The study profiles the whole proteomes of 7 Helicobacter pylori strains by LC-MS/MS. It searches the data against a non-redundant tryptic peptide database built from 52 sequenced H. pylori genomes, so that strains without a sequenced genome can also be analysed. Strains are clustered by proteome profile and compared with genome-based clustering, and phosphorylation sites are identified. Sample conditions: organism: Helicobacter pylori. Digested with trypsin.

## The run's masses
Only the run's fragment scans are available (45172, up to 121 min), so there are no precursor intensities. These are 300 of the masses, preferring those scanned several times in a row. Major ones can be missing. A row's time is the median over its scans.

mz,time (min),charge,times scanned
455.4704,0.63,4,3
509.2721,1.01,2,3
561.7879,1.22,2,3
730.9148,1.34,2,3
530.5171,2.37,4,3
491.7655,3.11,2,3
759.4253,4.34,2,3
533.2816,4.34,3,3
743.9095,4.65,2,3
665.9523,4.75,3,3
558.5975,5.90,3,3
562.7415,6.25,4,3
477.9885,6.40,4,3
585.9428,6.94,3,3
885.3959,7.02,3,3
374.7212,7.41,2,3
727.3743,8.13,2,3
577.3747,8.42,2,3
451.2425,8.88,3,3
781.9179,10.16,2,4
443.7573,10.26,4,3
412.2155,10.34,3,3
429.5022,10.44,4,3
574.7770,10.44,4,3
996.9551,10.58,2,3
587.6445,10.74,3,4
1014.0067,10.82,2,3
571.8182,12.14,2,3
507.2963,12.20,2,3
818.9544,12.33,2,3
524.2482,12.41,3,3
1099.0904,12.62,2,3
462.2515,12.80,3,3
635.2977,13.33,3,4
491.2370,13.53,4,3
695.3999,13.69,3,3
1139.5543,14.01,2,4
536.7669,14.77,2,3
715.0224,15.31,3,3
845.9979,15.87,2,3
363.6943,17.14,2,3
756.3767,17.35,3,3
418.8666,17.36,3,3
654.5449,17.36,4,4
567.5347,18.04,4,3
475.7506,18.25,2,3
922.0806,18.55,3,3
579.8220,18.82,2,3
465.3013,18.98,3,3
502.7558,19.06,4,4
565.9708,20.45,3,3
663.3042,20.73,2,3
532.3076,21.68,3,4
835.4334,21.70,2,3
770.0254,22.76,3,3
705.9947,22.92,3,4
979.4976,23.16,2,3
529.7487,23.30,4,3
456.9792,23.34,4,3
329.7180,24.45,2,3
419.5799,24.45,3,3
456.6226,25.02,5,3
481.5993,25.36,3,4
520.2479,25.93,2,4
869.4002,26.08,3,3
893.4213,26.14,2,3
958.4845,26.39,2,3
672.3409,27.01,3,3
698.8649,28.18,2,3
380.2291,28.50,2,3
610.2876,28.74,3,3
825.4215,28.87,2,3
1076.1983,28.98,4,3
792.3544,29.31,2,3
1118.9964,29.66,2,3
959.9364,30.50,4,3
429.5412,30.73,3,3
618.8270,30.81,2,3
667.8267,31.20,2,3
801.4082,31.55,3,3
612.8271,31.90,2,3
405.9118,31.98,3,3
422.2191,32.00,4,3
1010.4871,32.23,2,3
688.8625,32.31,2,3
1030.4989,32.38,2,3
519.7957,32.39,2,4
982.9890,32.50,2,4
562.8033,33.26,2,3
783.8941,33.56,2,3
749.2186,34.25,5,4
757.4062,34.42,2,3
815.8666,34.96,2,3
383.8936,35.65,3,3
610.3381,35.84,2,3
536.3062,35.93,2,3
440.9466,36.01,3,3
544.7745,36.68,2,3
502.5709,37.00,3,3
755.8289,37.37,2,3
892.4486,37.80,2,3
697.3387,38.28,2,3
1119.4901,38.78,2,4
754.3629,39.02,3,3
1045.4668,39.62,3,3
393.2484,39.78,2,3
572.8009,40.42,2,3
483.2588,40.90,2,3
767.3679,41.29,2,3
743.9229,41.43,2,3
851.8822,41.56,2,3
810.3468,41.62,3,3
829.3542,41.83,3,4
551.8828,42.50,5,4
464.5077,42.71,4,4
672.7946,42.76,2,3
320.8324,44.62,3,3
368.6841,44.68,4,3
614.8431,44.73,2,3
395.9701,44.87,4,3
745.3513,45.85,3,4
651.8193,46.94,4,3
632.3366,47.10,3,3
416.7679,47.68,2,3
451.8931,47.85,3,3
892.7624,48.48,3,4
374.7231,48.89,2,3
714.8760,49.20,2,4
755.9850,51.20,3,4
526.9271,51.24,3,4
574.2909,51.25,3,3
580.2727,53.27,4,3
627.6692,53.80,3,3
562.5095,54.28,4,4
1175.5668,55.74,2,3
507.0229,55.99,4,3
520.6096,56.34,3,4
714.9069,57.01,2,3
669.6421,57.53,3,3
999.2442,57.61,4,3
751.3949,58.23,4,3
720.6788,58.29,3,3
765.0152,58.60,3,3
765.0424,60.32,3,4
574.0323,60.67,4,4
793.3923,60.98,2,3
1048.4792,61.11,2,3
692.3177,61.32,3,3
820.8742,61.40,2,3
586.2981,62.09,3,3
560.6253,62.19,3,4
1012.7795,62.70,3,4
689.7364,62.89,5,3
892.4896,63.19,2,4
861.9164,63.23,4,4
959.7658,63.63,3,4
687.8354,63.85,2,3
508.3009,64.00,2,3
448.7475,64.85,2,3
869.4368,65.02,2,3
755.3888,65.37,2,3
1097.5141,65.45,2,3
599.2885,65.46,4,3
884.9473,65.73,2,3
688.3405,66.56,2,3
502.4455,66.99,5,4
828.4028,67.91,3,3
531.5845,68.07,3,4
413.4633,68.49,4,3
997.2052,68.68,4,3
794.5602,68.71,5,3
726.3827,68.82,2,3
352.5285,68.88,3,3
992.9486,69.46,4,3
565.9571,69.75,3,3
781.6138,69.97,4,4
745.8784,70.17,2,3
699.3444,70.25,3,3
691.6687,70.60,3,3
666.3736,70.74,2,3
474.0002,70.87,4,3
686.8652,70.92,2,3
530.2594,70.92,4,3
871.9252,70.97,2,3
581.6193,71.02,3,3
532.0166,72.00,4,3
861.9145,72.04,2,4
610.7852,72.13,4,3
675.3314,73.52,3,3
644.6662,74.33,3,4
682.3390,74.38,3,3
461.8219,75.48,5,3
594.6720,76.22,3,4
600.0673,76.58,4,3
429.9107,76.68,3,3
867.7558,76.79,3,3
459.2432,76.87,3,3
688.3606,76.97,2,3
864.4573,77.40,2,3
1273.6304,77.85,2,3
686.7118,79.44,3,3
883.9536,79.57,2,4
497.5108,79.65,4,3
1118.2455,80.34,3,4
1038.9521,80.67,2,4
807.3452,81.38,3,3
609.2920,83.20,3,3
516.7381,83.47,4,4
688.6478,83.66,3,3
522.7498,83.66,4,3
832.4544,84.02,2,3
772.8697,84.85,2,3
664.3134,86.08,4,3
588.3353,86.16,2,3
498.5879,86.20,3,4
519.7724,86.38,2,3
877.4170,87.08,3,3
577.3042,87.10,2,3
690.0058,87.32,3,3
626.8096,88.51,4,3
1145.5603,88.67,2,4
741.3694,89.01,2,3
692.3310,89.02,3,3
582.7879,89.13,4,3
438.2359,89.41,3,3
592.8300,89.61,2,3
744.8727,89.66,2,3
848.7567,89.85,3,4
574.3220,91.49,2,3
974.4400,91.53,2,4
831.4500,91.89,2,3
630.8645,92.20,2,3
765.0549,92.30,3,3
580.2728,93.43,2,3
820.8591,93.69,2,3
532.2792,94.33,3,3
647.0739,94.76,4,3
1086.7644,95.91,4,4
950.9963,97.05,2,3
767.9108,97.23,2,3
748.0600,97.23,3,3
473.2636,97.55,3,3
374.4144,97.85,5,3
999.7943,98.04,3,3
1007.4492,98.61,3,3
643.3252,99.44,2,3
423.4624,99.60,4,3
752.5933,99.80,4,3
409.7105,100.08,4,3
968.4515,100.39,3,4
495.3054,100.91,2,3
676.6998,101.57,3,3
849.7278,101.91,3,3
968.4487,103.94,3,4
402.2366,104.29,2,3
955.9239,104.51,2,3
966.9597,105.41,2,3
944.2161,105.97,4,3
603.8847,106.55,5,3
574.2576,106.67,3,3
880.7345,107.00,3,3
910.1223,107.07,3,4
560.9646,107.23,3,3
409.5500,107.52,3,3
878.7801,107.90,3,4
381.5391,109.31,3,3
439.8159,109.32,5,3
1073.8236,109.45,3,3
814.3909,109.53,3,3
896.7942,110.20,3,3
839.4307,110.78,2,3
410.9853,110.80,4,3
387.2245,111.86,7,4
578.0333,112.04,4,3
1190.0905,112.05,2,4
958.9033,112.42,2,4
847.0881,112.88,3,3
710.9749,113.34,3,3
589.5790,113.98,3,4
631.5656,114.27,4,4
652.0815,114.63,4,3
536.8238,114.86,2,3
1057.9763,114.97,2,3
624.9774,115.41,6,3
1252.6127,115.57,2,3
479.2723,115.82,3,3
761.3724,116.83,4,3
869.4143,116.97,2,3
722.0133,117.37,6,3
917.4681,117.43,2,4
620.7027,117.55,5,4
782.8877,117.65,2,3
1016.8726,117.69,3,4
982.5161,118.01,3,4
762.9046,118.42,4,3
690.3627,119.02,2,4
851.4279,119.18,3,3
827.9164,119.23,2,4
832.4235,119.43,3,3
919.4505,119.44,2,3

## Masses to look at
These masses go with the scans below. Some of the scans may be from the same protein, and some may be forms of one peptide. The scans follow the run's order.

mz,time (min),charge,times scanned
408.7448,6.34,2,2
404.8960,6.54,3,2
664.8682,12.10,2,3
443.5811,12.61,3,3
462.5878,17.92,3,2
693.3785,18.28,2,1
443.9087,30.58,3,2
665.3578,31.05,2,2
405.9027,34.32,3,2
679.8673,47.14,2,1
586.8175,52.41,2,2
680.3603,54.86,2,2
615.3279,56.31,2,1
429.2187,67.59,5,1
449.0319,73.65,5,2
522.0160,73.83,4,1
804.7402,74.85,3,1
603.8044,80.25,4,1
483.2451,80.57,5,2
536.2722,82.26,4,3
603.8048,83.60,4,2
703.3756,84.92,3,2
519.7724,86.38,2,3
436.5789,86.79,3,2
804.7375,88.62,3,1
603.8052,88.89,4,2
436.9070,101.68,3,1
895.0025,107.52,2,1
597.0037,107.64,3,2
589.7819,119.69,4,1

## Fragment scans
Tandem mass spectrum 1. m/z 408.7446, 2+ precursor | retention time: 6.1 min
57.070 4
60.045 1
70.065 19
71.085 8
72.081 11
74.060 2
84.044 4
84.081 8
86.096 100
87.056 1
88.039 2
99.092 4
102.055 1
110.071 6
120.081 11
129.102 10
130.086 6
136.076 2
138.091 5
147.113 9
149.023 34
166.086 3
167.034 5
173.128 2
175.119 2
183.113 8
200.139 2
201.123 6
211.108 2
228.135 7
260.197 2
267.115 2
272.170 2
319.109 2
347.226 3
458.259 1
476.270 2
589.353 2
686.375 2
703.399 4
Interpretation: LNLESLK
Estimated confidence: 80%
Not ruled out: LNLESIK [20%]
Mass alone cannot separate the I and L versions.
Marked peaks for the first candidate: 147.113 -> y(1) | 260.197 -> y(2) | 347.226 -> y(3) | 476.270 -> y(4) | 589.353 -> y(5) | 703.399 -> y(6) | 228.135 -> b(2) | 129.102 -> y(1)-H2O | 130.086 -> y(1)-NH3 | 458.259 -> y(4)-H2O | 686.375 -> y(6)-NH3 | 211.108 -> b(2)-NH3 | 200.139 -> a(2) | 173.128 -> internal-SL-CO | 183.113 -> internal-SL-H2O | 201.123 -> internal-SL | 60.045 -> S immonium | 84.044 -> E-H2O immonium | 84.081 -> K-NH3 immonium | 86.096 -> L/I immonium | 87.056 -> N immonium | 102.055 -> E immonium

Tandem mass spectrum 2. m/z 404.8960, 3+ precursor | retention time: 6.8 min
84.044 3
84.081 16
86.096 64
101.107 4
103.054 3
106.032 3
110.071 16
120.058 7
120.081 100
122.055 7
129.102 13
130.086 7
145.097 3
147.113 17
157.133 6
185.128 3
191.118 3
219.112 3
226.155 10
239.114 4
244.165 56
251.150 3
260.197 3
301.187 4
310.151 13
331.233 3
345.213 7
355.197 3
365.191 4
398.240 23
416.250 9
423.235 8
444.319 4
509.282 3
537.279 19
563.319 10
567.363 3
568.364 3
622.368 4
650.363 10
Interpretation: ATHLNLFATPK
Estimated confidence: 99%
Marked peaks: 147.113 -> y(1) | 244.165 -> y(2) | 345.213 -> y(3) | 416.250 -> y(4) | 563.319 -> y(5) | 310.151 -> b(3) | 423.235 -> b(4) | 537.279 -> b(5) | 650.363 -> b(6) | 129.102 -> y(1)-H2O | 130.086 -> y(1)-NH3 | 226.155 -> y(2)-H2O | 398.240 -> y(4)-H2O | 145.097 -> a(2) | 509.282 -> a(5) | 622.368 -> a(6) | 191.118 -> internal-FA-CO | 219.112 -> internal-FA | 239.114 -> internal-TH | 251.150 -> internal-HL | 365.191 -> internal-HLN | 84.081 -> K-NH3 immonium | 86.096 -> L/I immonium | 101.107 -> K immonium | 110.071 -> H immonium | 120.081 -> F immonium

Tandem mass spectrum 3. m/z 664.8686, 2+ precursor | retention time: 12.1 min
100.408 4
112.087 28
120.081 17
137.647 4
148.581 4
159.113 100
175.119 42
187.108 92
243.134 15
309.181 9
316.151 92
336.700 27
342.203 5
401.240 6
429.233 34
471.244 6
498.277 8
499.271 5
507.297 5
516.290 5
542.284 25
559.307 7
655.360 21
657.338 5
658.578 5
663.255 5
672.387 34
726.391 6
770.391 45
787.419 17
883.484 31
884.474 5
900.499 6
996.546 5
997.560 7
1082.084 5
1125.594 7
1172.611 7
Interpretation: SVELIDIGGNRR
Estimated confidence: 99%
Marked peaks: 175.119 -> y(1) | 559.307 -> y(5) | 672.387 -> y(6) | 336.700 -> y(6)++ | 787.419 -> y(7) | 900.499 -> y(8) | 507.297 -> y(9)++ | 187.108 -> b(2) | 316.151 -> b(3) | 429.233 -> b(4) | 884.474 -> b(9) | 542.284 -> y(5)-NH3 | 655.360 -> y(6)-NH3 | 770.391 -> y(7)-NH3 | 883.484 -> y(8)-NH3 | 1125.594 -> y(10)-NH3 | 159.113 -> a(2) | 401.240 -> a(4) | 243.134 -> internal-EL | 342.203 -> internal-VEL | 471.244 -> internal-ELID | 112.087 -> R-NH3 immonium

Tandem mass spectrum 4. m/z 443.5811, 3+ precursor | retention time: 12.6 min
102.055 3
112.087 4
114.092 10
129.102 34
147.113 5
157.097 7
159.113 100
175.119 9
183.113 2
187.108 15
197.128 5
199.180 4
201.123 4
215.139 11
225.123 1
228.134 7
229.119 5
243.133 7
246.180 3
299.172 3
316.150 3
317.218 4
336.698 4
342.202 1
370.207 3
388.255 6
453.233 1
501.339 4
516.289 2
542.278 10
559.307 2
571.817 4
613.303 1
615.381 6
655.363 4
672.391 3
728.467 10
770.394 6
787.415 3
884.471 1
The same neutral mass as scan 3, in a different charge state. Recurring here: scan 3's b(2), b(3), b(9), y(1), y(5), y(6), y(6)++ and y(7).
Interpretation: SVELIDIGGNRR
Estimated confidence: 99%
Marked peaks: 175.119 -> y(1) | 559.307 -> y(5) | 672.391 -> y(6) | 336.698 -> y(6)++ | 787.415 -> y(7) | 571.817 -> y(10)++ | 187.108 -> b(2) | 316.150 -> b(3) | 884.471 -> b(9) | 243.133 -> y(4)-NH3++ | 542.278 -> y(5)-NH3 | 655.363 -> y(6)-NH3 | 770.394 -> y(7)-NH3 | 159.113 -> a(2) | 201.123 -> internal-VE-CO | 228.134 -> internal-IGG | 229.119 -> internal-VE | 342.202 -> internal-VEL | 102.055 -> E immonium | 112.087 -> R-NH3 immonium

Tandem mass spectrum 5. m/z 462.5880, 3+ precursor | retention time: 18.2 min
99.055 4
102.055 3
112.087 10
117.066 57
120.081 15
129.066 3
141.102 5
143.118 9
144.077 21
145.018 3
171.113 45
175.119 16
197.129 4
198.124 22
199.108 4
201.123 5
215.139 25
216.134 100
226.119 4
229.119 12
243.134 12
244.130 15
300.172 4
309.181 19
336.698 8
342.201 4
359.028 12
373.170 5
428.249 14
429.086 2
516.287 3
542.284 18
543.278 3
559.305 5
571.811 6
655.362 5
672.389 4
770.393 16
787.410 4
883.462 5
Compared with scan 3, this peptide measures about 57.02 Da heavier. The peaks in common include scan 3's y(1), y(5), y(6), y(6)++ and y(7). Shifted by that mass: that scan's b(2) to 244.130, b(3) to 373.170.
Interpretation: (+57.02)-SVELIDIGGNRR
Estimated confidence: 70%
Marked peaks: 175.119 -> y(1) | 559.305 -> y(5) | 672.389 -> y(6) | 336.698 -> y(6)++ | 787.410 -> y(7) | 571.811 -> y(10)++ | 244.130 -> b(2) | 373.170 -> b(3) | 243.134 -> y(4)-NH3++ | 542.284 -> y(5)-NH3 | 655.362 -> y(6)-NH3 | 770.393 -> y(7)-NH3 | 883.462 -> y(8)-NH3 | 226.119 -> b(2)-H2O | 117.066 -> a(1) | 216.134 -> a(2) | 143.118 -> internal-IG-CO | 171.113 -> internal-IG | 201.123 -> internal-VE-CO | 229.119 -> internal-VE | 342.201 -> internal-VEL | 102.055 -> E immonium | 112.087 -> R-NH3 immonium

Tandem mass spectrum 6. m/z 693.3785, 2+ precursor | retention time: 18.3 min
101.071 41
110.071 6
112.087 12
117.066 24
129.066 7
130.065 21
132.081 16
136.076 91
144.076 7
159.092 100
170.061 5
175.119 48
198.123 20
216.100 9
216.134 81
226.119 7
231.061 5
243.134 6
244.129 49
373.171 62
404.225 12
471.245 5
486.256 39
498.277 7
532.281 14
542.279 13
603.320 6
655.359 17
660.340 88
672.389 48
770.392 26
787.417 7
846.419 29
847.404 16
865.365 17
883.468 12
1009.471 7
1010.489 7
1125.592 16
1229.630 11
Against scan 3, the neutral mass is about 57.02 Da heavier. Shared peaks include scan 3's y(1), y(6) and y(7). Shifted by that mass: scan 3's b(2) to 244.129, b(3) to 373.171, b(4) to 486.256.
Interpretation: (+57.02)-SVELIDIGGNRR
Estimated confidence: 75%
Marked peaks: 175.119 -> y(1) | 672.389 -> y(6) | 787.417 -> y(7) | 244.129 -> b(2) | 373.171 -> b(3) | 486.256 -> b(4) | 542.279 -> y(5)-NH3 | 655.359 -> y(6)-NH3 | 770.392 -> y(7)-NH3 | 883.468 -> y(8)-NH3 | 1125.592 -> y(10)-NH3 | 226.119 -> b(2)-H2O | 117.066 -> a(1) | 216.134 -> a(2) | 243.134 -> internal-EL | 471.245 -> internal-ELID | 112.087 -> R-NH3 immonium

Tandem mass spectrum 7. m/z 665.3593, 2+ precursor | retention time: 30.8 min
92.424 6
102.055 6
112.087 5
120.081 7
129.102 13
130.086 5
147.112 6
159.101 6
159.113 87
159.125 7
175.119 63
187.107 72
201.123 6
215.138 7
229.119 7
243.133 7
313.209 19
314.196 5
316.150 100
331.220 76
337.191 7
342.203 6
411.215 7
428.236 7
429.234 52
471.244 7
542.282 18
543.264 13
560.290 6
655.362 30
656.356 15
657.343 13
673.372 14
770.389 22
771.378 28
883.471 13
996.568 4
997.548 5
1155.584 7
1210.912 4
Against scan 3, the neutral mass is about 0.98 Da heavier. The peaks in common include that scan's b(2), b(3), b(4) and y(1). Shifted by that mass, divided by the ion's charge: that scan's y(5) to 560.290, y(6) to 673.372, y(6)++ to 337.191.
Interpretation: SVELIDIGGN(+0.98)RR
Estimated confidence: 99%
Marked peaks: 175.119 -> y(1) | 331.220 -> y(2) | 560.290 -> y(5) | 673.372 -> y(6) | 337.191 -> y(6)++ | 187.107 -> b(2) | 316.150 -> b(3) | 429.234 -> b(4) | 657.343 -> b(6) | 313.209 -> y(2)-H2O | 314.196 -> y(2)-NH3 | 428.236 -> y(3)-H2O | 543.264 -> y(5)-NH3 | 770.389 -> y(7)-H2O | 771.378 -> y(7)-NH3 | 883.471 -> y(8)-H2O | 997.548 -> y(9)-NH3 | 159.113 -> a(2) | 656.356 -> p-H2O++ | 201.123 -> internal-VE-CO | 215.138 -> internal-EL-CO | 229.119 -> internal-VE | 243.133 -> internal-EL | 342.203 -> internal-VEL | 471.244 -> internal-ELID | 102.055 -> E immonium | 112.087 -> R-NH3 immonium

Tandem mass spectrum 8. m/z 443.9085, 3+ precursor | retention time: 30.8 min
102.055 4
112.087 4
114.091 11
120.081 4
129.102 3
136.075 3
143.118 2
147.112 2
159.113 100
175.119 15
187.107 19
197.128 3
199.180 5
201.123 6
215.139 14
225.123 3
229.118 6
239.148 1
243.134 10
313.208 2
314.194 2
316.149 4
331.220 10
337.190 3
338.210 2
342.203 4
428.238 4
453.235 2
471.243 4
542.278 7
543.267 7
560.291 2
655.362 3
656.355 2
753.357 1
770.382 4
The same neutral mass as scan 7, at another charge and at about the same time. Recurring here: scan 7's b(2), b(3), y(1), y(2), y(5) and y(6)++.
Interpretation: SVELIDIGGN(+0.98)RR
Estimated confidence: 98%
Marked peaks: 175.119 -> y(1) | 331.220 -> y(2) | 560.291 -> y(5) | 337.190 -> y(6)++ | 187.107 -> b(2) | 316.149 -> b(3) | 313.208 -> y(2)-H2O | 314.194 -> y(2)-NH3 | 428.238 -> y(3)-H2O | 543.267 -> y(5)-NH3 | 770.382 -> y(7)-H2O | 159.113 -> a(2) | 201.123 -> internal-VE-CO | 215.139 -> internal-EL-CO | 225.123 -> internal-EL-H2O | 229.118 -> internal-VE | 243.134 -> internal-EL | 342.203 -> internal-VEL | 471.243 -> internal-ELID | 102.055 -> E immonium | 112.087 -> R-NH3 immonium

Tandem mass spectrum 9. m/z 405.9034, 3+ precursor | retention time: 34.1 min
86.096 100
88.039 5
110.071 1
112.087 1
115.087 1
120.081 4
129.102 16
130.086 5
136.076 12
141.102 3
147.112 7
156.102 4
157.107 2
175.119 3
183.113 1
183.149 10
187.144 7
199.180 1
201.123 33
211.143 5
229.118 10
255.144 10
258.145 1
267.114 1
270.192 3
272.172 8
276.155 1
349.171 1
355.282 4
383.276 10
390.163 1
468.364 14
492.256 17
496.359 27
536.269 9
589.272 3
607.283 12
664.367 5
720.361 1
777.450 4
Interpretation: DILPLKPYEK
Estimated confidence: 99%
Marked peaks: 147.112 -> y(1) | 276.155 -> y(2) | 536.269 -> y(4) | 664.367 -> y(5) | 777.450 -> y(6) | 229.118 -> b(2) | 129.102 -> y(1)-H2O | 130.086 -> y(1)-NH3 | 258.145 -> y(2)-H2O | 88.039 -> a(1) | 201.123 -> a(2) | 183.149 -> internal-LP-CO | 211.143 -> internal-LP | 390.163 -> internal-PYE | 86.096 -> L/I immonium | 136.076 -> Y immonium
Likely interfering peptide: RIILIDGYPR, charge 3, m/z 405.91; its peaks: 175.119 -> y(1) | 270.192 -> b(2) | 272.172 -> y(2) | 383.276 -> b(3) | 492.256 -> y(4) | 496.359 -> b(4) | 607.283 -> y(5)

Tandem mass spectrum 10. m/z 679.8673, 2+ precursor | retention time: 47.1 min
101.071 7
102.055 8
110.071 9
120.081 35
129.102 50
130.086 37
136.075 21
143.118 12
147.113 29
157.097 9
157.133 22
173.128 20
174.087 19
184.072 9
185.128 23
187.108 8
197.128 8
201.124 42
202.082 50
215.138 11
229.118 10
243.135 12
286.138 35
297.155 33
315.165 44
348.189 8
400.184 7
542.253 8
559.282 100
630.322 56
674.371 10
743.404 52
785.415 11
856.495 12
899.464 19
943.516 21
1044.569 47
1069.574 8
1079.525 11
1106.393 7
Interpretation: NSITSILAPNGSGK
Estimated confidence: 99%
Marked peaks: 147.113 -> y(1) | 348.189 -> y(4) | 559.282 -> y(6) | 630.322 -> y(7) | 743.404 -> y(8) | 856.495 -> y(9) | 943.516 -> y(10) | 1044.569 -> y(11) | 202.082 -> b(2) | 315.165 -> b(3) | 129.102 -> y(1)-H2O | 130.086 -> y(1)-NH3 | 187.108 -> y(2)-NH3 | 542.253 -> y(6)-NH3 | 184.072 -> b(2)-H2O | 297.155 -> b(3)-H2O | 174.087 -> a(2) | 157.133 -> internal-LA-CO | 173.128 -> internal-SI-CO | 185.128 -> internal-LA | 197.128 -> internal-IT-H2O | 201.124 -> internal-SI | 215.138 -> internal-IT

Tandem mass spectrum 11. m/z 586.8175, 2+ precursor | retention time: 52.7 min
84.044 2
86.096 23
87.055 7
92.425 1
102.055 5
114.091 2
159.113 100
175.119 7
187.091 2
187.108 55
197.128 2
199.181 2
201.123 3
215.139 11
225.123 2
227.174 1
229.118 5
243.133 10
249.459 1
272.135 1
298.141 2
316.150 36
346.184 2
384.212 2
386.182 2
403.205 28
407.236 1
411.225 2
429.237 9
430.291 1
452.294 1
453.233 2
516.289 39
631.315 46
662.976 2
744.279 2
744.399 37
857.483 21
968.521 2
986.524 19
Compared with scan 4, the neutral mass is about 156.10 Da lighter. Recurring here: that scan's b(2), b(3) and y(1). Moved by the same mass: that scan's y(5) to 403.205 (y(4) here), y(6) to 516.289 (y(5) here), y(7) to 631.315 (y(6) here).
Interpretation: SVELIDIGGNR
Estimated confidence: 99%
Marked peaks: 175.119 -> y(1) | 346.184 -> y(3) | 403.205 -> y(4) | 516.289 -> y(5) | 631.315 -> y(6) | 744.399 -> y(7) | 857.483 -> y(8) | 986.524 -> y(9) | 187.108 -> b(2) | 316.150 -> b(3) | 429.237 -> b(4) | 272.135 -> y(2)-NH3 | 386.182 -> y(4)-NH3 | 968.521 -> y(9)-H2O | 298.141 -> b(3)-H2O | 411.225 -> b(4)-H2O | 159.113 -> a(2) | 199.181 -> internal-LI-CO | 201.123 -> internal-VE-CO | 215.139 -> internal-EL-CO | 225.123 -> internal-EL-H2O | 227.174 -> internal-LI | 229.118 -> internal-VE | 243.133 -> internal-EL | 84.044 -> E-H2O immonium | 86.096 -> L/I immonium | 87.055 -> N immonium | 102.055 -> E immonium

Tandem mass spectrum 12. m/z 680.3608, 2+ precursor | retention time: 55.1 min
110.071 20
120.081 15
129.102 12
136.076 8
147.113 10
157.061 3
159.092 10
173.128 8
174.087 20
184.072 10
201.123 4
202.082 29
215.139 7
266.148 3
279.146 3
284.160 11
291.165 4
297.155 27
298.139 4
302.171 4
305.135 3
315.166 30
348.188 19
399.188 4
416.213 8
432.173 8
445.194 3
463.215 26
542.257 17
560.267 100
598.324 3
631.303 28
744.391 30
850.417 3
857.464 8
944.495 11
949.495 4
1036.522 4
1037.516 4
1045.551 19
Relative to scan 10, this peptide measures about 0.99 Da heavier. The peaks in common include that scan's b(2), b(3), y(1) and y(4). Shifted by that mass: scan 10's y(6) to 560.267, y(7) to 631.303, y(8) to 744.391, y(9) to 857.464, y(10) to 944.495.
Interpretation: NSITSILAPN(+0.98)GSGK
Estimated confidence: 99%
Marked peaks: 147.113 -> y(1) | 291.165 -> y(3) | 348.188 -> y(4) | 463.215 -> y(5) | 560.267 -> y(6) | 631.303 -> y(7) | 744.391 -> y(8) | 857.464 -> y(9) | 944.495 -> y(10) | 1045.551 -> y(11) | 202.082 -> b(2) | 315.166 -> b(3) | 416.213 -> b(4) | 129.102 -> y(1)-H2O | 542.257 -> y(6)-H2O | 184.072 -> b(2)-H2O | 297.155 -> b(3)-H2O | 298.139 -> b(3)-NH3 | 399.188 -> b(4)-NH3 | 598.324 -> b(6)-H2O | 174.087 -> a(2) | 173.128 -> internal-SI-CO | 201.123 -> internal-SI | 215.139 -> internal-IT | 284.160 -> internal-SIT-H2O | 302.171 -> internal-SIT

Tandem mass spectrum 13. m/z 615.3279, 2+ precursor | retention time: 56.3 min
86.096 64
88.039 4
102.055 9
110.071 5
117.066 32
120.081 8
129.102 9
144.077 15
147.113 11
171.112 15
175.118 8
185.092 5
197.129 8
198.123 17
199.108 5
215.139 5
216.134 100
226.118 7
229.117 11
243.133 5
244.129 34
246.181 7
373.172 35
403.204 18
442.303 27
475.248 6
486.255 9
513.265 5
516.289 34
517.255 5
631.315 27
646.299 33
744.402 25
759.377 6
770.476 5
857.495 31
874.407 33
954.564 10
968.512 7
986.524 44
Compared with scan 11, the neutral mass is about 57.02 Da heavier. Recurring here: that scan's y(1), y(4), y(5), y(6), y(7) and y(9). Shifted by that mass: scan 11's b(2) to 244.129, b(3) to 373.172, b(4) to 486.255.
Interpretation: (+57.02)-SVELIDIGGNR
Estimated confidence: 65%
Marked peaks: 175.118 -> y(1) | 403.204 -> y(4) | 516.289 -> y(5) | 631.315 -> y(6) | 744.402 -> y(7) | 986.524 -> y(9) | 244.129 -> b(2) | 373.172 -> b(3) | 486.255 -> b(4) | 968.512 -> y(9)-H2O | 226.118 -> b(2)-H2O | 117.066 -> a(1) | 216.134 -> a(2) | 171.112 -> internal-IG | 215.139 -> internal-EL-CO | 229.117 -> internal-VE | 243.133 -> internal-EL | 86.096 -> L/I immonium | 88.039 -> D immonium | 102.055 -> E immonium

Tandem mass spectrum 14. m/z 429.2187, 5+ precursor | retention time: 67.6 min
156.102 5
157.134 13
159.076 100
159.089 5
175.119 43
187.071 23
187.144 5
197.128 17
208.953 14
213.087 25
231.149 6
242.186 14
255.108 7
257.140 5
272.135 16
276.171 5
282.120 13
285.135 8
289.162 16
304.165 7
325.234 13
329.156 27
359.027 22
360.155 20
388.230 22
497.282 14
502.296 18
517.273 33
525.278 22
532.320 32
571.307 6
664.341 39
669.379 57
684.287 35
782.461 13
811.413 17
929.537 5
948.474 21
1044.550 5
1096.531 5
Interpretation: GDRPVQIGSHFHFFEVNR
Estimated confidence: 99%
Marked peaks: 175.119 -> y(1) | 289.162 -> y(2) | 388.230 -> y(3) | 517.273 -> y(4) | 664.341 -> y(5) | 811.413 -> y(6) | 948.474 -> y(7) | 329.156 -> b(3) | 525.278 -> b(5) | 272.135 -> y(2)-NH3 | 497.282 -> a(5) | 282.120 -> internal-GSH

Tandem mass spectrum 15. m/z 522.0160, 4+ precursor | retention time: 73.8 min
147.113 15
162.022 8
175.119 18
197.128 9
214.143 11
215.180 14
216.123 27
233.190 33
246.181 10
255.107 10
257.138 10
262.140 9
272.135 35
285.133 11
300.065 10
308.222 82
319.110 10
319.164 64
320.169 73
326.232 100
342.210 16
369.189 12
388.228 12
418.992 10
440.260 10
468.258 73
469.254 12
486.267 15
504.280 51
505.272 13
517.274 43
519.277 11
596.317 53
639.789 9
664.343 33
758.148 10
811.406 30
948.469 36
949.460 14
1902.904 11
Relative to scan 14, this peptide measures about 57.02 Da lighter. Recurring here: scan 14's y(1), y(3), y(4), y(5), y(6) and y(7). Moved by the same mass: scan 14's b(3) to 272.135 (b(2) here), b(5) to 468.258 (b(4) here).
Interpretation: DRPVQIGSHFHFFEVNR
Estimated confidence: 99%
Marked peaks: 175.119 -> y(1) | 388.228 -> y(3) | 517.274 -> y(4) | 664.343 -> y(5) | 811.406 -> y(6) | 948.469 -> y(7) | 272.135 -> b(2) | 369.189 -> b(3) | 468.258 -> b(4) | 596.317 -> b(5) | 255.107 -> b(2)-NH3 | 440.260 -> a(4)

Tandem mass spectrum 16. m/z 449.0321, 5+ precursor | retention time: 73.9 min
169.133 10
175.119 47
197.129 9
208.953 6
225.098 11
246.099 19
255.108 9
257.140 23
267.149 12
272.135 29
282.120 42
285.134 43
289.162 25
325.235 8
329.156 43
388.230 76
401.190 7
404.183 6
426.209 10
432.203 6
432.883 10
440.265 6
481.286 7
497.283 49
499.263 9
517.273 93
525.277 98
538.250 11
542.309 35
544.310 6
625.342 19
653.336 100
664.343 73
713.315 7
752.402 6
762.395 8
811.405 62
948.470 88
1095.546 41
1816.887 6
Relative to scan 14, the neutral mass is about 99.07 Da heavier. Recurring here: scan 14's y(1), y(2), y(3), y(4), y(5), y(6) and y(7).
Interpretation: VGDRPVQIGSHFHFFEVNR
Estimated confidence: 98%
Marked peaks: 175.119 -> y(1) | 289.162 -> y(2) | 388.230 -> y(3) | 517.273 -> y(4) | 664.343 -> y(5) | 811.405 -> y(6) | 948.470 -> y(7) | 1095.546 -> y(8) | 525.277 -> b(5) | 752.402 -> b(7) | 272.135 -> y(2)-NH3 | 499.263 -> y(4)-H2O | 497.283 -> a(5) | 169.133 -> internal-PV-CO | 197.129 -> internal-PV | 225.098 -> internal-SH | 257.140 -> internal-HF-CO | 282.120 -> internal-GSH | 285.134 -> internal-HF | 329.156 -> internal-GDR | 426.209 -> internal-GDRP | 432.203 -> internal-FHF | 481.286 -> internal-RPVQ

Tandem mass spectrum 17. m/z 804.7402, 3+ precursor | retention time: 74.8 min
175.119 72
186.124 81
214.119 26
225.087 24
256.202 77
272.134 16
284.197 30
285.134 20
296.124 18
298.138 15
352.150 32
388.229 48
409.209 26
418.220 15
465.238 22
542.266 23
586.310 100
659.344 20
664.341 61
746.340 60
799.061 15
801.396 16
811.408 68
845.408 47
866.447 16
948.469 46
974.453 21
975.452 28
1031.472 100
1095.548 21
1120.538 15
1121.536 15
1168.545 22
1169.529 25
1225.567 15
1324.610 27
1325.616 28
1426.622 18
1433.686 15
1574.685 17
Relative to scan 16, this peptide measures about 171.07 Da heavier. The peaks in common include that scan's y(1), y(3), y(5), y(6), y(7) and y(8).
Interpretation: NVGDRPVQIGSH(+57.02)FHFFEVNR
Estimated confidence: 70%
Marked peaks: 175.119 -> y(1) | 388.229 -> y(3) | 664.341 -> y(5) | 811.408 -> y(6) | 948.469 -> y(7) | 1095.548 -> y(8) | 1433.686 -> y(11) | 214.119 -> b(2) | 542.266 -> b(5) | 866.447 -> b(8) | 659.344 -> b(12)++ | 801.396 -> b(14)++ | 272.134 -> y(2)-NH3 | 186.124 -> a(2) | 799.061 -> p-NH3+++

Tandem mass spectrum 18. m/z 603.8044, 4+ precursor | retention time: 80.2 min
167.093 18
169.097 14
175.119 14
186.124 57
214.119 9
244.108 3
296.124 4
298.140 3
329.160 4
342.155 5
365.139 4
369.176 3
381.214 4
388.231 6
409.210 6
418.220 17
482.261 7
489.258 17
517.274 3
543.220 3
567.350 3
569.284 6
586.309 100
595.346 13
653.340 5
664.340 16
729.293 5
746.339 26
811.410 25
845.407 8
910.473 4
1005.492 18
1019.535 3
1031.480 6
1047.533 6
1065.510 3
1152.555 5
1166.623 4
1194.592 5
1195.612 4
Interpretation: NVGDRPVQIGSHFH(+57.02)FFEVNR
Estimated confidence: 40%
Marked peaks: 175.119 -> y(1) | 388.231 -> y(3) | 517.274 -> y(4) | 664.340 -> y(5) | 811.410 -> y(6) | 1005.492 -> y(7) | 1152.555 -> y(8) | 214.119 -> b(2) | 1019.535 -> b(10)-NH3 | 186.124 -> a(2) | 329.160 -> internal-GDR

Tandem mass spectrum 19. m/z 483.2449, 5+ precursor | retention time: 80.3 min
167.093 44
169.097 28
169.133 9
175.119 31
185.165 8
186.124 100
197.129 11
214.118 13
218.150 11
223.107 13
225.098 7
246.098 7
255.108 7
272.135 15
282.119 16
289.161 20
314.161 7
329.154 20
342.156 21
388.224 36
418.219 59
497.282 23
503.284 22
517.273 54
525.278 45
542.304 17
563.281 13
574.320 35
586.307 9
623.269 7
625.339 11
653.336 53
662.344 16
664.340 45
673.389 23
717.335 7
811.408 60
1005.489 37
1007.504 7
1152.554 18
Compared with scan 16, this peptide measures about 171.06 Da heavier. Recurring here: that scan's y(1), y(2), y(4), y(5) and y(6).
Interpretation: NVGDRPVQIGSHFH(+57.02)FFEVNR
Estimated confidence: 75%
Marked peaks: 175.119 -> y(1) | 289.161 -> y(2) | 517.273 -> y(4) | 664.340 -> y(5) | 811.408 -> y(6) | 1005.489 -> y(7) | 1152.554 -> y(8) | 717.335 -> y(11)++ | 214.118 -> b(2) | 272.135 -> y(2)-NH3 | 186.124 -> a(2) | 169.133 -> internal-PV-CO | 197.129 -> internal-PV | 225.098 -> internal-SH | 282.119 -> internal-GSH | 314.161 -> internal-FH(+57.02)-CO | 329.154 -> internal-GDR | 342.156 -> internal-FH(+57.02)

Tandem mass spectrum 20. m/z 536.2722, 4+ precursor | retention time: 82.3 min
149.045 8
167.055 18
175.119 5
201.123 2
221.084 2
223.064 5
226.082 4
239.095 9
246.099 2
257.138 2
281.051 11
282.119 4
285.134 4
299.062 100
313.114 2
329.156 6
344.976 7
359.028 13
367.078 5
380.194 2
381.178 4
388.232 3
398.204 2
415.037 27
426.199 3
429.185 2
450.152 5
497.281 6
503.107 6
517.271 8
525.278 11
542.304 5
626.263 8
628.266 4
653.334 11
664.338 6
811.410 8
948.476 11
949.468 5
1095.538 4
The same neutral mass as scan 14, at another charge, but 15 min later. Shared peaks include scan 14's b(3), b(5), y(1), y(3), y(4), y(5), y(6) and y(7).
Interpretation: GDRPVQIGSHFHFFEVNR
Estimated confidence: 99%
Marked peaks: 175.119 -> y(1) | 388.232 -> y(3) | 517.271 -> y(4) | 664.338 -> y(5) | 811.410 -> y(6) | 948.476 -> y(7) | 1095.538 -> y(8) | 329.156 -> b(3) | 525.278 -> b(5) | 653.334 -> b(6) | 497.281 -> a(5) | 282.119 -> internal-GSH | 429.185 -> internal-GSHF

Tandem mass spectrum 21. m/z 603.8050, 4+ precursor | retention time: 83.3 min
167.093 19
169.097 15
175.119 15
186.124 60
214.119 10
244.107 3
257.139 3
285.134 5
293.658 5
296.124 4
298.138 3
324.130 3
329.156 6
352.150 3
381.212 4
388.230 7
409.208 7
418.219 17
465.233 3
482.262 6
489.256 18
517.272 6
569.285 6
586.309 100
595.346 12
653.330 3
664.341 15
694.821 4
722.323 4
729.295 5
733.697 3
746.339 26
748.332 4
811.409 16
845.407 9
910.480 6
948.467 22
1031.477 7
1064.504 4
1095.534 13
Interpretation: NVGDRPVQIGSH(+57.02)FHFFEVNR
Estimated confidence: 20%
Not ruled out: (+57.02)-NVGDRPVQIGSHFHFFEVNR [10%]; NVGD(+57.02)RPVQIGSHFHFFEVNR [5%]
Same sequence; the site is what is uncertain.
Marked peaks for the first candidate: 175.119 -> y(1) | 388.230 -> y(3) | 517.272 -> y(4) | 664.341 -> y(5) | 811.409 -> y(6) | 948.467 -> y(7) | 1095.534 -> y(8) | 733.697 -> y(18)+++ | 214.119 -> b(2) | 186.124 -> a(2) | 329.156 -> internal-GDR

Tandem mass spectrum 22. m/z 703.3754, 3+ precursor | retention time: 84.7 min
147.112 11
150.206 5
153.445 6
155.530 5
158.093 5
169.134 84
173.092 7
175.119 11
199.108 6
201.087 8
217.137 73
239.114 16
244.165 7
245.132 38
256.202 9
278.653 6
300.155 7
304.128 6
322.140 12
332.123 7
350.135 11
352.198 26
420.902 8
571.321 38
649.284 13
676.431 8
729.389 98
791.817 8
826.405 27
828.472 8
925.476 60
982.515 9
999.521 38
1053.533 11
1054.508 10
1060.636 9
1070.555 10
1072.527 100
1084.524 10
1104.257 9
Interpretation: THLPETFVIAGNVGTPEAVR
Estimated confidence: 99%
Marked peaks: 175.119 -> y(1) | 571.321 -> y(5) | 729.389 -> y(7) | 999.521 -> y(10) | 1070.555 -> y(11) | 239.114 -> b(2) | 352.198 -> b(3) | 826.405 -> b(7) | 925.476 -> b(8) | 158.093 -> y(1)-NH3 | 1053.533 -> y(11)-NH3 | 173.092 -> internal-EA-CO | 199.108 -> internal-TP | 201.087 -> internal-EA | 300.155 -> internal-EAV

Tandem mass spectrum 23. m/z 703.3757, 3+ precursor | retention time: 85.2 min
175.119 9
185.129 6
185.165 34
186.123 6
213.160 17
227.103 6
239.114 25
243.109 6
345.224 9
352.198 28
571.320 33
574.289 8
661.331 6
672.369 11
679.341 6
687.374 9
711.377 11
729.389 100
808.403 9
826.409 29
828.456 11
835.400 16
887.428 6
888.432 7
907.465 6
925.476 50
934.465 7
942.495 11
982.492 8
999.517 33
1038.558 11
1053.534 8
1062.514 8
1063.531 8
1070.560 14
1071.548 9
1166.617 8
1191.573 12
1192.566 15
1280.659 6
The same precursor as scan 22. Recurring here: scan 22's b(3), b(7), b(8), y(1), y(5), y(7), y(10) and y(11).
Interpretation: THLPETFVIAGNVGTPEAVR
Estimated confidence: 99%
Marked peaks: 175.119 -> y(1) | 345.224 -> y(3) | 571.320 -> y(5) | 672.369 -> y(6) | 729.389 -> y(7) | 828.456 -> y(8) | 942.495 -> y(9) | 999.517 -> y(10) | 1070.560 -> y(11) | 239.114 -> b(2) | 352.198 -> b(3) | 679.341 -> b(6) | 826.409 -> b(7) | 925.476 -> b(8) | 1038.558 -> b(9) | 1166.617 -> b(11) | 1280.659 -> b(12) | 711.377 -> y(7)-H2O | 982.492 -> y(10)-NH3 | 1053.534 -> y(11)-NH3 | 661.331 -> b(6)-H2O | 808.403 -> b(7)-H2O | 907.465 -> b(8)-H2O | 185.129 -> internal-IA | 185.165 -> internal-VI-CO | 213.160 -> internal-VI | 227.103 -> internal-PE | 243.109 -> internal-AGN | 574.289 -> internal-PETFV | 687.374 -> internal-PETFVI

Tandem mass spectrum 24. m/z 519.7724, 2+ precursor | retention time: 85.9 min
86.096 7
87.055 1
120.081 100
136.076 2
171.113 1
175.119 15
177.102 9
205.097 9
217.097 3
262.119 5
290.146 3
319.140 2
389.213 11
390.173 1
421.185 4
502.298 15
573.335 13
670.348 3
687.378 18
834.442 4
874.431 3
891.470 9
Interpretation: FGFNALVDR
Estimated confidence: 99%
Marked peaks: 175.119 -> y(1) | 290.146 -> y(2) | 389.213 -> y(3) | 502.298 -> y(4) | 573.335 -> y(5) | 687.378 -> y(6) | 834.442 -> y(7) | 891.470 -> y(8) | 205.097 -> b(2) | 670.348 -> y(6)-NH3 | 177.102 -> a(2) | 262.119 -> internal-FN | 319.140 -> internal-GFN | 86.096 -> L/I immonium | 87.055 -> N immonium | 120.081 -> F immonium

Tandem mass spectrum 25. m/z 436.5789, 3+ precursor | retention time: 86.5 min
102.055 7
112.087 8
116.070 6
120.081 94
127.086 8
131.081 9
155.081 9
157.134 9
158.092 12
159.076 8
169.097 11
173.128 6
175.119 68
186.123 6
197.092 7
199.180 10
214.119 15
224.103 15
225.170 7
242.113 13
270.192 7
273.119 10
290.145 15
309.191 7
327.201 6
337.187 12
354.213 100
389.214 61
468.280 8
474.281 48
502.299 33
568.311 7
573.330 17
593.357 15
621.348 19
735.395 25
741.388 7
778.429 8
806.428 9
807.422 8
Relative to scan 24, the neutral mass is about 269.18 Da heavier. The peaks in common include that scan's y(1), y(2), y(3), y(4) and y(5). Moved by the same mass: scan 24's b(2) to 474.281 (b(4) here).
Interpretation: RIFGFNALVDR
Estimated confidence: 99%
Marked peaks: 175.119 -> y(1) | 290.145 -> y(2) | 389.214 -> y(3) | 502.299 -> y(4) | 573.330 -> y(5) | 270.192 -> b(2) | 474.281 -> b(4) | 621.348 -> b(5) | 735.395 -> b(6) | 806.428 -> b(7) | 158.092 -> y(1)-NH3 | 273.119 -> y(2)-NH3 | 127.086 -> b(2)-NH3++ | 593.357 -> a(5) | 778.429 -> a(7) | 112.087 -> R-NH3 immonium | 120.081 -> F immonium

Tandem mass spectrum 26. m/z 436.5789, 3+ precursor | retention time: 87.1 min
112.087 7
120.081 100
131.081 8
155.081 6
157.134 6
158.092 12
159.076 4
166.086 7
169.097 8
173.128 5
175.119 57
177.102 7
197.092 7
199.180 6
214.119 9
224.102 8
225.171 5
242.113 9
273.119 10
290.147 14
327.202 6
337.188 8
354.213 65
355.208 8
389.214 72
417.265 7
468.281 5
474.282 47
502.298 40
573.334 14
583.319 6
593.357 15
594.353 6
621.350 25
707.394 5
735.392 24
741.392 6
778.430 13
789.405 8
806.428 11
The same precursor as scan 25. Recurring here: that scan's b(5), b(6), b(7), y(1), y(2), y(3), y(4) and y(5).
Interpretation: RIFGFNALVDR
Estimated confidence: 99%
Marked peaks: 175.119 -> y(1) | 290.147 -> y(2) | 389.214 -> y(3) | 502.298 -> y(4) | 573.334 -> y(5) | 417.265 -> b(3) | 474.282 -> b(4) | 621.350 -> b(5) | 735.392 -> b(6) | 806.428 -> b(7) | 158.092 -> y(1)-NH3 | 273.119 -> y(2)-NH3 | 789.405 -> b(7)-NH3 | 593.357 -> a(5) | 707.394 -> a(6) | 778.430 -> a(7) | 112.087 -> R-NH3 immonium | 120.081 -> F immonium

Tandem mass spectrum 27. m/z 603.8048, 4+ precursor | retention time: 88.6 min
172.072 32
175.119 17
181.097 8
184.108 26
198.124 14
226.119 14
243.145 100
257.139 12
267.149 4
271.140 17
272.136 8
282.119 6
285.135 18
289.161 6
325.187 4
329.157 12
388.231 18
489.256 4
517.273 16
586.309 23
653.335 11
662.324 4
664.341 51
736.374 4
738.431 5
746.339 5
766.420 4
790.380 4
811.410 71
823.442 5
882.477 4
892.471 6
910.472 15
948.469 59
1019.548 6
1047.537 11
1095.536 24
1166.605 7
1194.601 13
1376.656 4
Compared with scan 16, the neutral mass is about 171.07 Da heavier. Shared peaks include scan 16's y(1), y(2), y(3), y(4), y(5), y(6), y(7) and y(8).
Interpretation: (+57.02)-NVGDRPVQIGSHFHFFEVNR
Estimated confidence: 90%
Marked peaks: 175.119 -> y(1) | 289.161 -> y(2) | 388.231 -> y(3) | 517.273 -> y(4) | 664.341 -> y(5) | 811.410 -> y(6) | 948.469 -> y(7) | 1095.536 -> y(8) | 1376.656 -> y(11) | 172.072 -> b(1) | 271.140 -> b(2) | 272.136 -> y(2)-NH3 | 243.145 -> a(2) | 257.139 -> internal-HF-CO | 282.119 -> internal-GSH | 285.135 -> internal-HF | 325.187 -> internal-PVQ | 329.157 -> internal-GDR

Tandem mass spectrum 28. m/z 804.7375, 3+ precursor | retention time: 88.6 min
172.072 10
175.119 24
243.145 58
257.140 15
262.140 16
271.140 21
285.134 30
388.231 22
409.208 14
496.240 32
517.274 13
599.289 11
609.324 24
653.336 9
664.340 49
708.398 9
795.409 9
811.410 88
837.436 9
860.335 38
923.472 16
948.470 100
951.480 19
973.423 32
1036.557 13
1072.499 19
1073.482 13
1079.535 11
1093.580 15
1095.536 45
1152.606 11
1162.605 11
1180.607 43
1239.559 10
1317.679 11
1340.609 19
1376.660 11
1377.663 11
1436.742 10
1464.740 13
The same neutral mass as scan 27, in a different charge state and at about the same time. The peaks in common include that scan's y(1), y(3), y(4), y(5), y(6), y(7), y(8) and y(11).
Interpretation: (+57.02)-NVGDRPVQIGSHFHFFEVNR
Estimated confidence: 90%
Marked peaks: 175.119 -> y(1) | 388.231 -> y(3) | 517.274 -> y(4) | 664.340 -> y(5) | 811.410 -> y(6) | 948.470 -> y(7) | 1095.536 -> y(8) | 1376.660 -> y(11) | 172.072 -> b(1) | 271.140 -> b(2) | 599.289 -> b(5) | 795.409 -> b(7) | 923.472 -> b(8) | 1036.557 -> b(9) | 1093.580 -> b(10) | 1180.607 -> b(11) | 1317.679 -> b(12) | 1464.740 -> b(13) | 1162.605 -> b(11)-H2O | 243.145 -> a(2) | 1152.606 -> a(11) | 1436.742 -> a(13) | 257.140 -> internal-HF-CO | 285.134 -> internal-HF | 1377.663 -> y(11) isotope

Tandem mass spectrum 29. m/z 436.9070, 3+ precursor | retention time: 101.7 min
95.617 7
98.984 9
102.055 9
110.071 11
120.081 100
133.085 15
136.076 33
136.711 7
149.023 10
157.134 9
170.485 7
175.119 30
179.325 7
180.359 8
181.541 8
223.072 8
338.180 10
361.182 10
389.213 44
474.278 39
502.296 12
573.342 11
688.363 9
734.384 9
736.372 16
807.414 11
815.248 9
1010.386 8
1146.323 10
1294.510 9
Against scan 25, this peptide measures about 0.98 Da heavier. Recurring here: scan 25's b(4), y(1), y(3), y(4) and y(5). Shifted by that mass: scan 25's b(6) to 736.372, b(7) to 807.414.
Interpretation: RIFGFN(+0.98)ALVDR
Estimated confidence: 99%
Marked peaks: 175.119 -> y(1) | 389.213 -> y(3) | 502.296 -> y(4) | 573.342 -> y(5) | 688.363 -> y(6) | 474.278 -> b(4) | 736.372 -> b(6) | 807.414 -> b(7) | 120.081 -> F immonium

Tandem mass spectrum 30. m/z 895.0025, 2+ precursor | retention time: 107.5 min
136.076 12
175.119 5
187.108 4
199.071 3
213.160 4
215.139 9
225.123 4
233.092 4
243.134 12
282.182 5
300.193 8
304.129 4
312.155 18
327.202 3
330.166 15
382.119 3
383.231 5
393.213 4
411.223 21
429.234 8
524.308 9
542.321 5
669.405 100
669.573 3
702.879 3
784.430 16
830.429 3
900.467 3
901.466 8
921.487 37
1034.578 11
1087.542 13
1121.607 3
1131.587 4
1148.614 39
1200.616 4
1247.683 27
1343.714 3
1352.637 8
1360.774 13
Interpretation: ELSVLVNIHDPNLVAR
Estimated confidence: 99%
Marked peaks: 175.119 -> y(1) | 669.405 -> y(6) | 784.430 -> y(7) | 921.487 -> y(8) | 1034.578 -> y(9) | 1148.614 -> y(10) | 1247.683 -> y(11) | 1360.774 -> y(12) | 243.134 -> b(2) | 330.166 -> b(3) | 429.234 -> b(4) | 542.321 -> b(5) | 1131.587 -> y(10)-NH3 | 225.123 -> b(2)-H2O | 312.155 -> b(3)-H2O | 411.223 -> b(4)-H2O | 524.308 -> b(5)-H2O | 1200.616 -> b(11)-NH3 | 215.139 -> a(2) | 187.108 -> internal-SV | 213.160 -> internal-VL | 282.182 -> internal-LSV-H2O | 300.193 -> internal-LSV | 327.202 -> internal-LVN

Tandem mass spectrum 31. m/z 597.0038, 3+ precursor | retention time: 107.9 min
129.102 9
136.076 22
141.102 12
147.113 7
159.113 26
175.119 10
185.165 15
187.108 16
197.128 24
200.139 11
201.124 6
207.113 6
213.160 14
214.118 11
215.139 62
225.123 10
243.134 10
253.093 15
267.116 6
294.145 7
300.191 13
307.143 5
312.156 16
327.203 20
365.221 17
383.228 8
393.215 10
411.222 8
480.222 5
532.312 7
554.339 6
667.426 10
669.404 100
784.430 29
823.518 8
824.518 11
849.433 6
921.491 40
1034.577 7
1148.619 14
Same neutral mass as scan 30, in a different charge state and at about the same time. The peaks in common include scan 30's b(2), y(1), y(6), y(7), y(8), y(9) and y(10).
Interpretation: ELSVLVNIHDPNLVAR
Estimated confidence: 90%
Marked peaks: 175.119 -> y(1) | 669.404 -> y(6) | 784.430 -> y(7) | 921.491 -> y(8) | 1034.577 -> y(9) | 1148.619 -> y(10) | 243.134 -> b(2) | 225.123 -> b(2)-H2O | 312.156 -> b(3)-H2O | 411.222 -> b(4)-H2O | 215.139 -> a(2) | 159.113 -> internal-SV-CO | 185.165 -> internal-VL-CO | 187.108 -> internal-SV | 201.124 -> internal-LS | 213.160 -> internal-VL | 214.118 -> internal-VN | 253.093 -> internal-HD | 300.191 -> internal-LSV | 327.203 -> internal-LVN | 480.222 -> internal-NIHD

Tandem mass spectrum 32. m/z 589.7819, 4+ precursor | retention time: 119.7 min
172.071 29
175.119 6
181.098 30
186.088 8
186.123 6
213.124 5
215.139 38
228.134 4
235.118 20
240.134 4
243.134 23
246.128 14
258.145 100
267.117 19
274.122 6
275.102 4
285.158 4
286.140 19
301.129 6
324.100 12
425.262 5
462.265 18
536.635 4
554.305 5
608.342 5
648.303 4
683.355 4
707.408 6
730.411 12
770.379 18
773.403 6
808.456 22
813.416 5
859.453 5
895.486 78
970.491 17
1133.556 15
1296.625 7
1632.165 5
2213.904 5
Interpretation: IEYC(+57.02)IFPHYYSLSEEHLR
Estimated confidence: 99%
Marked peaks: 175.119 -> y(1) | 425.262 -> y(3) | 554.305 -> y(4) | 683.355 -> y(5) | 770.379 -> y(6) | 970.491 -> y(8) | 1133.556 -> y(9) | 1296.625 -> y(10) | 243.134 -> b(2) | 215.139 -> a(2)

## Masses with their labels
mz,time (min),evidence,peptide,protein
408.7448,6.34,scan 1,LNLESLK (I or L uncertain),ABC transporter ATP-binding protein (A0A1Q4IDR6)
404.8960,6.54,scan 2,ATHLNLFATPK,ABC transporter ATP-binding protein (A0A1Q4IDR6)
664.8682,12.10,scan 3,SVELIDIGGNRR,ureA
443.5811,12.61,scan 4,SVELIDIGGNRR,ureA
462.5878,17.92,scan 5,(+57.02)-SVELIDIGGNRR (uncertain),"ureA, if the peptide is right"
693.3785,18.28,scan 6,(+57.02)-SVELIDIGGNRR (uncertain),"ureA, if the peptide is right"
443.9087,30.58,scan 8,SVELIDIGGN(+0.98)RR,ureA
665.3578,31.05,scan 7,SVELIDIGGN(+0.98)RR,ureA
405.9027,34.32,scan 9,DILPLKPYEK,ABC transporter ATP-binding protein (A0A1Q4IDR6) (or a close relative)
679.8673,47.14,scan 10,NSITSILAPNGSGK,ABC transporter ATP-binding protein (A0A1Q4IDR6) (or a close relative)
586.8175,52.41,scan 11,SVELIDIGGNR,ureA
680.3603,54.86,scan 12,NSITSILAPN(+0.98)GSGK,ABC transporter ATP-binding protein (A0A1Q4IDR6) (or a close relative)
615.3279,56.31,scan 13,(+57.02)-SVELIDIGGNR (uncertain),"ureA, if the peptide is right"
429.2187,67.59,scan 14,GDRPVQIGSHFHFFEVNR,ureA
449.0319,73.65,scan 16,VGDRPVQIGSHFHFFEVNR,ureA
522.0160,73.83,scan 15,DRPVQIGSHFHFFEVNR,ureA
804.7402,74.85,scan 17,NVGDRPVQIGSH(+57.02)FHFFEVNR (uncertain),"ureA, if the peptide is right"
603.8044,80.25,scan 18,NVGDRPVQIGSHFH(+57.02)FFEVNR (only a guess),"ureA, if the peptide is right"
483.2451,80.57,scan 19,NVGDRPVQIGSHFH(+57.02)FFEVNR (uncertain),"ureA, if the peptide is right"
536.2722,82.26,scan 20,GDRPVQIGSHFHFFEVNR,ureA
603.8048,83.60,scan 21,NVGDRPVQIGSH(+57.02)FHFFEVNR (only a guess),"ureA, if the peptide is right"
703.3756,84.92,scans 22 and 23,THLPETFVIAGNVGTPEAVR,guaC
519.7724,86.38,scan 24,FGFNALVDR,ureA
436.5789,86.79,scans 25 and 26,RIFGFNALVDR,ureA
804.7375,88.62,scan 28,(+57.02)-NVGDRPVQIGSHFHFFEVNR,ureA
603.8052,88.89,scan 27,(+57.02)-NVGDRPVQIGSHFHFFEVNR,ureA
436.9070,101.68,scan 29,RIFGFN(+0.98)ALVDR,ureA
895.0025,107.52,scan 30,ELSVLVNIHDPNLVAR,ABC transporter ATP-binding protein (A0A1Q4IDR6) (or a close relative)
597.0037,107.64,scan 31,ELSVLVNIHDPNLVAR,ABC transporter ATP-binding protein (A0A1Q4IDR6) (or a close relative)
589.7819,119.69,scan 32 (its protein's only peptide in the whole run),IEYC(+57.02)IFPHYYSLSEEHLR,Glycosyltransferase family 8 protein (A0A7K1P1H7) (rests on one peptide)

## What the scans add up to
- Scans 1, 2, 9, 10, 12, 30 and 31: 5 peptides of ABC transporter ATP-binding protein (F7218_07665, A0A1Q4IDR6). These scans cover residues 28-41, 66-75, 103-113, 127-133 and 190-205 of its 255 residues. 3 of the peptides could also come from a close relative.
- Scans 3, 4, 7, 8, 11, 14, 15, 16, 20, 24, 25, 26, 27, 28 and 29: 8 peptides of Urease subunit alpha (ureA, Q9ZMZ4). These scans cover residues 133-152 and 183-204 of its 238 residues. Scans 5, 6, 13, 17, 18, 19 and 21 may belong here too.